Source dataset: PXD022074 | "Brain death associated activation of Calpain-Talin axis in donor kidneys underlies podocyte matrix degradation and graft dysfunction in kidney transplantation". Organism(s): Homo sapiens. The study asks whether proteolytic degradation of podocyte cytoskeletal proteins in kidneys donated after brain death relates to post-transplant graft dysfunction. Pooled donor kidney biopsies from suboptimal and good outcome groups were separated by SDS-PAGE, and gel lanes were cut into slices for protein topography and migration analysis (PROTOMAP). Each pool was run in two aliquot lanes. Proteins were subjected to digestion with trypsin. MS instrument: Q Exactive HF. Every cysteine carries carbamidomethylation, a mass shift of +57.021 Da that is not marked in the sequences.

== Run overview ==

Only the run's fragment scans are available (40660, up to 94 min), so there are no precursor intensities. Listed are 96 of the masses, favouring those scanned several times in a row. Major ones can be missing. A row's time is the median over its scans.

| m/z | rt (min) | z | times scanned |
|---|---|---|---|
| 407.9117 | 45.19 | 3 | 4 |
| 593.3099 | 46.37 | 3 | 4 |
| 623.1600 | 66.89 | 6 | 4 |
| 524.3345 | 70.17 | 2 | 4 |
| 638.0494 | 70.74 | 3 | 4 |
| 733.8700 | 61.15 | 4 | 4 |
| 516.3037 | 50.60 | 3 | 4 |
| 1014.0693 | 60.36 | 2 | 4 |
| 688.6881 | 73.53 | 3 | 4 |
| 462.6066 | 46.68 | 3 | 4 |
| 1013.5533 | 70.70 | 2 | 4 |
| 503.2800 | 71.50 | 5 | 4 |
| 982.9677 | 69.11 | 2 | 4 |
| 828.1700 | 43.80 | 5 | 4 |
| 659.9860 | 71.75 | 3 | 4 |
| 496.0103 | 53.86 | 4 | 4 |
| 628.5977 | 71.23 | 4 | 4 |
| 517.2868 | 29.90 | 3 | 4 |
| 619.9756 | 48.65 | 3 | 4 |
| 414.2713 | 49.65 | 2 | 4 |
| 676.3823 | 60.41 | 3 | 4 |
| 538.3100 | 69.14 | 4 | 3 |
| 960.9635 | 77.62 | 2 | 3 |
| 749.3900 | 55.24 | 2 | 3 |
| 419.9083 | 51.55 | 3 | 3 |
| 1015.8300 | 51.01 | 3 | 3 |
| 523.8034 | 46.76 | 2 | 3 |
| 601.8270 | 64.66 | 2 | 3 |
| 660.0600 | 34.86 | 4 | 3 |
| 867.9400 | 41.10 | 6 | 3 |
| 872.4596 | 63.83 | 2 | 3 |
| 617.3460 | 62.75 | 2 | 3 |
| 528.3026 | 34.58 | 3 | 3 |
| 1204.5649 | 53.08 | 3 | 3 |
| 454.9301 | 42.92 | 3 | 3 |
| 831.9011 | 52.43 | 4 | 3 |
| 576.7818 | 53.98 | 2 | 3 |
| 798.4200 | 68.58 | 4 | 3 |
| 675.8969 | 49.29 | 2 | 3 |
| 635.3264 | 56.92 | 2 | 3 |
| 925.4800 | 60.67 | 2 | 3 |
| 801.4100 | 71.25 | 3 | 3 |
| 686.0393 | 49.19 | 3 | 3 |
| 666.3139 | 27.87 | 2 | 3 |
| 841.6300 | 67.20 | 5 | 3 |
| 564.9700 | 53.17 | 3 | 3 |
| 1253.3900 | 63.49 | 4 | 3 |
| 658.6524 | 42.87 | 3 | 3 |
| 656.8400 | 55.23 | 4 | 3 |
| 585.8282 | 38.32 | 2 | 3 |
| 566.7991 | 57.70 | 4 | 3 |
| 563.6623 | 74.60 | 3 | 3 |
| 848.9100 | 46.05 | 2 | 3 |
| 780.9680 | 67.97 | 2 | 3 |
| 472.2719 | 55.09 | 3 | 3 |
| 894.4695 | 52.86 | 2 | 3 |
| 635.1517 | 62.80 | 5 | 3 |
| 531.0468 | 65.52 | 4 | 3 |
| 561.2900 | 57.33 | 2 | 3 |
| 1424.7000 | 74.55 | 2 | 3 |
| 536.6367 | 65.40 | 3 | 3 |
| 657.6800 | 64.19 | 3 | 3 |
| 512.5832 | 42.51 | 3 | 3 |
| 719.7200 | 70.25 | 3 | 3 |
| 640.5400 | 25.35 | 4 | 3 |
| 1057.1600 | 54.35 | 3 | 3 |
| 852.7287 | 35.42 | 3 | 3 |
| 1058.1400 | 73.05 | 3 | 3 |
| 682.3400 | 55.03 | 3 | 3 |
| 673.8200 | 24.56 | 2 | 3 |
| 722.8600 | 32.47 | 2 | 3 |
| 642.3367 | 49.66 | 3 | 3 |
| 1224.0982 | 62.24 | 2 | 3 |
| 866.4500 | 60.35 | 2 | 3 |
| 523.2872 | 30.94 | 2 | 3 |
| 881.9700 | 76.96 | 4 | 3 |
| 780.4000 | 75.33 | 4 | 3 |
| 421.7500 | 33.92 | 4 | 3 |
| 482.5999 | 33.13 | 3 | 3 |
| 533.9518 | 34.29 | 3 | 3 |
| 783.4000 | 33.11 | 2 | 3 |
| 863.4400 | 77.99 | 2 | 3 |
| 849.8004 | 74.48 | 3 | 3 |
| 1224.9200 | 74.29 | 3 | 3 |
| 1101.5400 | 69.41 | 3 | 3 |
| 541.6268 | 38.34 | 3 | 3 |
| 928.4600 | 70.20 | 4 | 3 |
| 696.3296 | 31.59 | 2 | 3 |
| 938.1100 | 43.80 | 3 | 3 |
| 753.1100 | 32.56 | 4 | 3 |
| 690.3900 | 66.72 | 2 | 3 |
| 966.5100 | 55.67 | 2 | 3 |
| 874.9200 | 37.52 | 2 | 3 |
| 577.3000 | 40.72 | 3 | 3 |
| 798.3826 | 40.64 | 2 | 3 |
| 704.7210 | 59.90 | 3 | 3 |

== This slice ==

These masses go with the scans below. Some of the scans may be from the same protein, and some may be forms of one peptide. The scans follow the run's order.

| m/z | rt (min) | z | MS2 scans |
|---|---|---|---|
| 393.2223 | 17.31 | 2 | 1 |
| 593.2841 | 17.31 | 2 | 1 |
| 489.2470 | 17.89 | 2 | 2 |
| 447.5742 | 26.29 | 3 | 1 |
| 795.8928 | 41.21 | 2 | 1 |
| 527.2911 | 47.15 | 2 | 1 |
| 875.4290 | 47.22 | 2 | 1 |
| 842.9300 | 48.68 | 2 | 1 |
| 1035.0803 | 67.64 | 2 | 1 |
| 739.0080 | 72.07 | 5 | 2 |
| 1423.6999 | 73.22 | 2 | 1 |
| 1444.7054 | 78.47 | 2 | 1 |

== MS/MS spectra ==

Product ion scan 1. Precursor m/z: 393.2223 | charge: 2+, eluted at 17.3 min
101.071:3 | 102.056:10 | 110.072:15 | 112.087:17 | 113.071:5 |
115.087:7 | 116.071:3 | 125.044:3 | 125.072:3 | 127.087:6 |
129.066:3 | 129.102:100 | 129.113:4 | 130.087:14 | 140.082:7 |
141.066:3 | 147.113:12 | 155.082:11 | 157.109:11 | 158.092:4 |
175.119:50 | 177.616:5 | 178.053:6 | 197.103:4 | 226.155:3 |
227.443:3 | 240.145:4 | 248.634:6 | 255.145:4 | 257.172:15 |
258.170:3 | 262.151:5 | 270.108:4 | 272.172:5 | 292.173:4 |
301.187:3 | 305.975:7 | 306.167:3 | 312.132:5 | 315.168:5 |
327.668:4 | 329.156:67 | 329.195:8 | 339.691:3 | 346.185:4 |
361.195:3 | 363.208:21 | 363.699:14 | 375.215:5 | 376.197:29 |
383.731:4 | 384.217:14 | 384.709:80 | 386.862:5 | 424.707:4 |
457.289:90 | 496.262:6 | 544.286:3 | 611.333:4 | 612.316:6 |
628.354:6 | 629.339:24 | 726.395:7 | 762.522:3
Fragment matches: 175.12 (y1), 272.17 (y2), 329.20 (y3), 457.29 (y4), 629.34 (y6), 315.17 (y6^2), 329.16 (b3), 611.33 (b6), 306.17 (b6^2), 157.11 (y1-H2O), 158.09 (y1-NH3), 255.15 (y2-NH3), 612.32 (y6-NH3), 197.10 (b2-NH3), 312.13 (b3-NH3), 496.26 (b5-H2O), 248.63 (b5-H2O^2), 129.11 (a1), 384.22 (p-H2O^2), 384.71 (p-NH3^2), 127.09 (internal GP-CO), 155.08 (internal GP), 112.09 (imm R-NH3)
Plausible peptides:
1) RGDKGPR (near certain, 98%)
Protein: Collagen alpha-3(VI) chain (COL6A3, P12111)

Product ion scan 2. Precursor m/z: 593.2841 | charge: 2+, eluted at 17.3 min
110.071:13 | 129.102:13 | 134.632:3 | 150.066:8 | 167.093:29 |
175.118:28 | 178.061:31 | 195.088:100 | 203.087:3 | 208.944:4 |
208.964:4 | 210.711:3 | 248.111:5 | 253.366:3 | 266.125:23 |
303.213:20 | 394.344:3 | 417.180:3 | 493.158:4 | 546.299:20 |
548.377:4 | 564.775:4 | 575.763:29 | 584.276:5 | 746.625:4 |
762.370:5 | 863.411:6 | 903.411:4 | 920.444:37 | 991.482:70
Fragment matches: 175.12 (y1), 303.21 (y2), 546.30 (y4), 762.37 (y6), 863.41 (y7), 920.44 (y8), 991.48 (y9), 564.78 (y10^2), 195.09 (b2), 266.13 (b3), 903.41 (y8-NH3), 248.11 (b3-H2O), 167.09 (a2), 584.28 (p-H2O^2), 110.07 (imm H)
Plausible peptides:
1) GHAGTTDNEKR (near certain, 99%)
Protein: Myosin light chain kinase, smooth muscle (MYLK, Q15746)

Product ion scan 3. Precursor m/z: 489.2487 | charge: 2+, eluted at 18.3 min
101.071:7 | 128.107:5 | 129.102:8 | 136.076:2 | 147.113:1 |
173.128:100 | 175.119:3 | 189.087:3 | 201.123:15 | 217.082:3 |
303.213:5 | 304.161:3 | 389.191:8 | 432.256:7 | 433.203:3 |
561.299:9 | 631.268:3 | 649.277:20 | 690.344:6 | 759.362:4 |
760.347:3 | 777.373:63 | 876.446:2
Fragment matches: 147.11 (y1), 303.21 (y2), 432.26 (y3), 561.30 (y4), 690.34 (y5), 777.37 (y6), 389.19 (y6^2), 876.45 (y7), 201.12 (b2), 129.10 (y1-H2O), 759.36 (y6-H2O), 760.35 (y6-NH3), 173.13 (a2), 189.09 (internal SE-CO), 217.08 (internal SE)
Plausible peptides:
1) TVSEEERK (near certain, 99%)
Protein: Myosin light chain kinase, smooth muscle (MYLK, Q15746)

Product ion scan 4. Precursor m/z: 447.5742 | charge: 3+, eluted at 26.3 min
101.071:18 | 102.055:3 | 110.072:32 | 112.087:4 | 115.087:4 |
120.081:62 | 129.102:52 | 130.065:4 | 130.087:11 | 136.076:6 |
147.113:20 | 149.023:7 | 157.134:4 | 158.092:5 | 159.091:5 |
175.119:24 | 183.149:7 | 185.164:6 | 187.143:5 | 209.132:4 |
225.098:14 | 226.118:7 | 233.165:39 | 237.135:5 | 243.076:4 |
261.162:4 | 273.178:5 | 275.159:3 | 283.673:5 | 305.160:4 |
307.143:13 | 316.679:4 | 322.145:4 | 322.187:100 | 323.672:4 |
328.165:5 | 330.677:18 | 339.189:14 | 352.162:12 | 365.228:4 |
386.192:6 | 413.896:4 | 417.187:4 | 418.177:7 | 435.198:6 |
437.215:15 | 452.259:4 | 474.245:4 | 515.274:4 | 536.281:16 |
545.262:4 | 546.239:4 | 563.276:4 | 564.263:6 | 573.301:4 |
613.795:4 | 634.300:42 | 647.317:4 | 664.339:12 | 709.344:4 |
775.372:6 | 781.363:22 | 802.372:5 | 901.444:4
Fragment matches: 175.12 (y1), 322.19 (y2), 437.22 (y3), 536.28 (y4), 664.34 (y5), 365.23 (b3), 452.26 (b4), 275.16 (b5^2), 339.19 (b6^2), 158.09 (y1-NH3), 305.16 (y2-NH3), 647.32 (y5-NH3), 323.67 (y5-H2O^2), 775.37 (y6-NH3), 330.68 (b6-NH3^2), 225.10 (internal HS), 226.12 (internal PQ), 237.14 (internal VH), 101.07 (imm Q), 110.07 (imm H), 112.09 (imm R-NH3), 120.08 (imm F)
Plausible peptides:
1) KVHSPQQVDFR (near certain, 99%)
Protein: Myosin light chain kinase, smooth muscle (MYLK, Q15746)

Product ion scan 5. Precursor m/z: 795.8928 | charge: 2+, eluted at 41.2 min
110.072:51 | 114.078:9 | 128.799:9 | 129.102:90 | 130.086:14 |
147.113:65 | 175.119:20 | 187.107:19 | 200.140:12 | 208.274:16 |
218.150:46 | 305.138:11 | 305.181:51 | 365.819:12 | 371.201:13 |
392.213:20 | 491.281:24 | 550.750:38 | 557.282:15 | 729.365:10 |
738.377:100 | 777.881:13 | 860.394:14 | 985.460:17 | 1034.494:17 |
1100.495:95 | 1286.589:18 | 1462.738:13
Fragment matches: 147.11 (y1), 218.15 (y2), 305.18 (y3), 392.21 (y4), 491.28 (y5), 1034.49 (y10), 738.38 (y13^2), 371.20 (b3), 557.28 (b4), 985.46 (b8), 1100.50 (b9), 550.75 (b9^2), 1286.59 (b11), 129.10 (y1-H2O), 130.09 (y1-NH3), 200.14 (y2-H2O), 729.37 (y13-H2O^2), 187.11 (a2)
Plausible peptides:
1) DVRWPTETDVSSAK (near certain, 99%)
Protein: Microtubule-associated protein 4 (MAP4, P27816)

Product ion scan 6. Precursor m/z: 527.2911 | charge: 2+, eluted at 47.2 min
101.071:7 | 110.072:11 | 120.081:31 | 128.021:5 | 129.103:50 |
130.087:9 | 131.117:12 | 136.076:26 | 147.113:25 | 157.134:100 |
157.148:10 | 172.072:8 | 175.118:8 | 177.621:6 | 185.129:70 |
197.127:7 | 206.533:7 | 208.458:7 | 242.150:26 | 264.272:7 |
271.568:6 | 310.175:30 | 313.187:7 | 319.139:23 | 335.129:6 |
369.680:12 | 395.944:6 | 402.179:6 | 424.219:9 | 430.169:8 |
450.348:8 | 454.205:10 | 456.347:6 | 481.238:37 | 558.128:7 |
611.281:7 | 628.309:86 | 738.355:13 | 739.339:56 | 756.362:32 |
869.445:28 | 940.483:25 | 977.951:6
Fragment matches: 147.11 (y1), 310.18 (y2), 424.22 (y3), 481.24 (y4), 628.31 (y5), 756.36 (y6), 869.45 (y7), 940.48 (y8), 185.13 (b2), 129.10 (y1-H2O), 130.09 (y1-NH3), 611.28 (y5-NH3), 739.34 (y6-NH3), 157.13 (a2), 172.07 (internal GN), 242.15 (internal IQ), 313.19 (internal AIQ), 319.14 (internal FGN), 101.07 (imm Q), 120.08 (imm F), 136.08 (imm Y)
Plausible peptides:
1) LAIQFGNYK (near certain, 99%)
Protein: Biglycan (BGN, P21810)

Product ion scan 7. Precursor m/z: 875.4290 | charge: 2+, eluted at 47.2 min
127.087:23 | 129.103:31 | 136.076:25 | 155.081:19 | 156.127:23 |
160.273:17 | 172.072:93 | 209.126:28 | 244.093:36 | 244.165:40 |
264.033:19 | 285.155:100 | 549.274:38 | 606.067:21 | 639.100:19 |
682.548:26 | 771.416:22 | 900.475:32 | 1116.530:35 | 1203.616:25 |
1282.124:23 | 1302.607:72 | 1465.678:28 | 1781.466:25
Fragment matches: 244.17 (y2), 900.48 (y7), 1116.53 (y9), 1302.61 (y10), 1465.68 (y11), 172.07 (b2), 285.16 (b3), 129.10 (y1-H2O), 136.08 (imm Y)
Plausible peptides:
1) GNLYWTDWNREAPK (very likely, 90%)
Protein: Nidogen-2 (NID2, Q14112)

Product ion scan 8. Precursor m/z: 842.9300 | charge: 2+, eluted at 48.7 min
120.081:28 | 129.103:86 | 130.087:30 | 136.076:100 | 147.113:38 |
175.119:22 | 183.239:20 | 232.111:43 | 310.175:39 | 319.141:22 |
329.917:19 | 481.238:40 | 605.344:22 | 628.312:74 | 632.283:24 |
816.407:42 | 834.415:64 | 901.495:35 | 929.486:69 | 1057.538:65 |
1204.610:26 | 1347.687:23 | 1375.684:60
Relative to scan 6, this peptide measures about 631.28 Da heavier. Recurring here: scan 6's y1, y2, y4 and y5. Shifted by that mass: scan 6's b2 to 816.41 (b7 here).
Fragment matches: 147.11 (y1), 310.18 (y2), 481.24 (y4), 628.31 (y5), 605.34 (y10^2), 632.28 (b5), 816.41 (b7), 929.49 (b8), 1057.54 (b9), 1204.61 (b10), 1375.68 (b12), 129.10 (y1-H2O), 130.09 (y1-NH3), 232.11 (a2), 901.50 (a8), 1347.69 (a12), 834.42 (p-NH3^2), 319.14 (internal FGN), 120.08 (imm F), 136.08 (imm Y)
Plausible peptides:
1) CVTDRLAIQFGNYK (near certain, 99%)
Protein: Biglycan (BGN, P21810)

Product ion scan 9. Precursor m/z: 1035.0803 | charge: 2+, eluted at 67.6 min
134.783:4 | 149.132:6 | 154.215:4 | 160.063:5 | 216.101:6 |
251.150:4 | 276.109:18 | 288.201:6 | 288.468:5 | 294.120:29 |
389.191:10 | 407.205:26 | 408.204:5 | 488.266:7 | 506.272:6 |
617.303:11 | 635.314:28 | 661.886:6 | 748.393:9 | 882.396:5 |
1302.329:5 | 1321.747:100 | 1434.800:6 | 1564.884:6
Fragment matches: 288.20 (y2), 1321.75 (y12), 294.12 (b2), 407.21 (b3), 506.27 (b4), 635.31 (b5), 748.39 (b6), 276.11 (b2-H2O), 389.19 (b3-H2O), 488.27 (b4-H2O), 617.30 (b5-H2O), 251.15 (internal HL)
Plausible peptides:
1) (ac)-NHLVEIPPNLPSSLVELR (toss-up, 40%)
Protein: Biglycan (BGN, P21810), if the peptide is right

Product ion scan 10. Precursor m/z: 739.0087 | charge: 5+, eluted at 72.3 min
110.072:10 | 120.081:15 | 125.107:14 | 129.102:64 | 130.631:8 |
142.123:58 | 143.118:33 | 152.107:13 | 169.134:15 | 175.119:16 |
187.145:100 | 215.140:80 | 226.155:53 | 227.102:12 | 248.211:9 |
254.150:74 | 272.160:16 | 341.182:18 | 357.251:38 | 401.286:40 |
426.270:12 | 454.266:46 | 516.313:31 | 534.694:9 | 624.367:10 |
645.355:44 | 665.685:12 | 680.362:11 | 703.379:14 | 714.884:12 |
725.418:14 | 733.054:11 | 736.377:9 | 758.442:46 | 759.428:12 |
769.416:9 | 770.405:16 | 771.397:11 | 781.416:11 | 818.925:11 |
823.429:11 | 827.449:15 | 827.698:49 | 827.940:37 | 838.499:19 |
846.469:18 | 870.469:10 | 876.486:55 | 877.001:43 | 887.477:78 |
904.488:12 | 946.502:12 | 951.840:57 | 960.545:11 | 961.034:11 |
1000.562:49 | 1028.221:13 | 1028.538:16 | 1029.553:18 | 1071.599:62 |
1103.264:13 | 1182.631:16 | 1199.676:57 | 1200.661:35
Fragment matches: 175.12 (y1), 401.29 (y3), 516.31 (y4), 645.36 (y5), 758.44 (y6), 887.48 (y7), 1000.56 (y8), 1071.60 (y9), 1199.68 (y10), 846.47 (y14^2), 960.55 (y16^2), 876.49 (y22^3), 951.84 (y24^3), 215.14 (b2), 272.16 (b3), 725.42 (b7), 838.50 (b8), 870.47 (y7-NH3), 1182.63 (y10-NH3), 254.15 (b3-H2O), 187.15 (a2), 226.16 (internal PK), 227.10 (internal PE), 341.18 (internal PKD), 426.27 (internal IQAI), 454.27 (internal IPKD), 680.36 (internal PKDLPE), 110.07 (imm H)
Plausible peptides:
1) LTGIPKDLPETLNELHLDHNKIQAIELEDLLR (near certain, 99%)
Protein: Biglycan (BGN, P21810)

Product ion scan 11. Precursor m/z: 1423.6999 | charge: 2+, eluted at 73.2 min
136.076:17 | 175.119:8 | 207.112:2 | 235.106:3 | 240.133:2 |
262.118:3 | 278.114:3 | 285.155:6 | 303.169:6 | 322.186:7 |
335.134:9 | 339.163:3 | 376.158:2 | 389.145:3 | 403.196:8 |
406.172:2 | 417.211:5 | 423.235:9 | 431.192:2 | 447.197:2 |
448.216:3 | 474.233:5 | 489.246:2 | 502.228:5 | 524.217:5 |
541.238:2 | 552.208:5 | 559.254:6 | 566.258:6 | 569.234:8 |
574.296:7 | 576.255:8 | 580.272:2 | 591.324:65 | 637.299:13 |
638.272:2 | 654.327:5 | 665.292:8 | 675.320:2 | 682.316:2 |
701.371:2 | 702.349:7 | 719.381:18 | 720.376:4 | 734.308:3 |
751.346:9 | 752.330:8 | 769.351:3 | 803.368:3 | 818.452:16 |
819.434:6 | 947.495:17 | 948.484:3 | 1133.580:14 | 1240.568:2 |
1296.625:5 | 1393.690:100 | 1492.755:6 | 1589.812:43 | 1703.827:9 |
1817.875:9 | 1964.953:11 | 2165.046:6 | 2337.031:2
Fragment matches: 175.12 (y1), 322.19 (y2), 423.24 (y3), 591.32 (y5), 719.38 (y6), 818.45 (y7), 947.50 (y8), 1133.58 (y9), 1296.63 (y10), 1393.69 (y11), 1492.76 (y12), 1589.81 (y13), 1703.83 (y14), 1817.88 (y15), 1964.95 (y16), 2165.05 (y18), 235.11 (b2), 569.23 (b5), 682.32 (b6), 769.35 (b7), 574.30 (y5-NH3), 701.37 (y6-H2O), 702.35 (y6-NH3), 552.21 (b5-NH3), 665.29 (b6-NH3), 751.35 (b7-H2O), 752.33 (b7-NH3), 1240.57 (b11-NH3), 207.11 (a2), 541.24 (a5), 654.33 (a6), 262.12 (internal FN), 278.11 (internal YN), 285.16 (internal NGI), 335.13 (internal YNG), 376.16 (internal FNN), 417.21 (internal PATF), 448.22 (internal YNGI), 489.25 (internal LFNN), 803.37 (internal PYWEVQ), 136.08 (imm Y)
Plausible peptides:
1) AYYNGISLFNNPVPYWEVQPATFR (near certain, 99%)
Protein: Biglycan (BGN, P21810)

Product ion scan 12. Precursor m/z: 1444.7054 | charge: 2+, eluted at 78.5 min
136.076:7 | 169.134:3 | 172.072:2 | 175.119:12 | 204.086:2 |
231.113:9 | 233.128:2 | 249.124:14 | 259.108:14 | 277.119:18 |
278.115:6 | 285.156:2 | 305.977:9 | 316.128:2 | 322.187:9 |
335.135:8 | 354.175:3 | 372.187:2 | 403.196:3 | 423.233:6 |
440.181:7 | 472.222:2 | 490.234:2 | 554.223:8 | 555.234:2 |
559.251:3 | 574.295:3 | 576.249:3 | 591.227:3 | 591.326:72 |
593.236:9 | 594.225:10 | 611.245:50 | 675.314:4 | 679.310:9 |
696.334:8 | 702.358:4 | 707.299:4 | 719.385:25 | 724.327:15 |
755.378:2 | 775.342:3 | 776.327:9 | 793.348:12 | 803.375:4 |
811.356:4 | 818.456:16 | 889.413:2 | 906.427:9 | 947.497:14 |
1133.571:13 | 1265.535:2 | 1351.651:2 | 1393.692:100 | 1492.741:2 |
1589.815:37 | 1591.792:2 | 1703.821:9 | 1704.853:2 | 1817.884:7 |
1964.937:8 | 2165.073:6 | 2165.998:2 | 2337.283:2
Relative to scan 11, the neutral mass is about 42.01 Da heavier. Shared peaks include that scan's y9, y11, y12, y13, y14, y15, y16 and y18. Shifted by that mass: scan 11's b2 to 277.12, b5 to 611.25, b6 to 724.33, b7 to 811.36.
Fragment matches: 175.12 (y1), 322.19 (y2), 423.23 (y3), 591.33 (y5), 719.39 (y6), 818.46 (y7), 947.50 (y8), 1133.57 (y9), 1393.69 (y11), 1492.74 (y12), 1589.82 (y13), 1703.82 (y14), 1817.88 (y15), 1964.94 (y16), 2165.07 (y18), 277.12 (b2), 440.18 (b3), 554.22 (b4), 611.25 (b5), 724.33 (b6), 811.36 (b7), 574.30 (y5-NH3), 702.36 (y6-NH3), 259.11 (b2-H2O), 593.24 (b5-H2O), 594.23 (b5-NH3), 707.30 (b6-NH3), 793.35 (b7-H2O), 906.43 (b8-H2O), 249.12 (a2), 696.33 (a6), 172.07 (internal NG), 278.12 (internal YN), 285.16 (internal NGI), 316.13 (internal WE), 335.14 (internal YNG), 372.19 (internal NGIS), 675.31 (internal PYWEV), 803.38 (internal PYWEVQ), 136.08 (imm Y)
Plausible peptides:
1) (ac)-AYYNGISLFNNPVPYWEVQPATFR (very likely, 85%)
Protein: Biglycan (BGN, P21810)

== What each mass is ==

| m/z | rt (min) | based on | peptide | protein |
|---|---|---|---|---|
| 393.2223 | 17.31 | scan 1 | RGDKGPR | COL6A3 |
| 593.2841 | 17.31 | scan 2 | GHAGTTDNEKR | MYLK |
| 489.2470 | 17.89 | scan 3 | TVSEEERK | MYLK |
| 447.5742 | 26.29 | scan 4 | KVHSPQQVDFR | MYLK |
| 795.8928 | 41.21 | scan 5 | DVRWPTETDVSSAK | MAP4 |
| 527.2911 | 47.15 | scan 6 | LAIQFGNYK | BGN |
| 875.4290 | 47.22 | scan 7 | GNLYWTDWNREAPK | NID2 |
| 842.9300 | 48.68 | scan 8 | CVTDRLAIQFGNYK | BGN |
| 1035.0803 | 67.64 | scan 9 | (ac)-NHLVEIPPNLPSSLVELR (only a guess) | BGN, if the peptide is right |
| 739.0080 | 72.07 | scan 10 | LTGIPKDLPETLNELHLDHNKIQAIELEDLLR | BGN |
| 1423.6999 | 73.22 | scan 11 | AYYNGISLFNNPVPYWEVQPATFR | BGN |
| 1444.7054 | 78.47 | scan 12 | (ac)-AYYNGISLFNNPVPYWEVQPATFR | BGN |

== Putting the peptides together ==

- Scans 2, 3 and 4: 3 peptides of Myosin light chain kinase, smooth muscle (MYLK, Q15746). These scans cover residues 937-954 and 1080-1090 of its 1914 residues.
- Scans 6, 8, 10, 11 and 12: 4 peptides of Biglycan (BGN, P21810). These scans cover residues 220-251 and 330-367 of its 368 residues. Scan 9 may belong here too.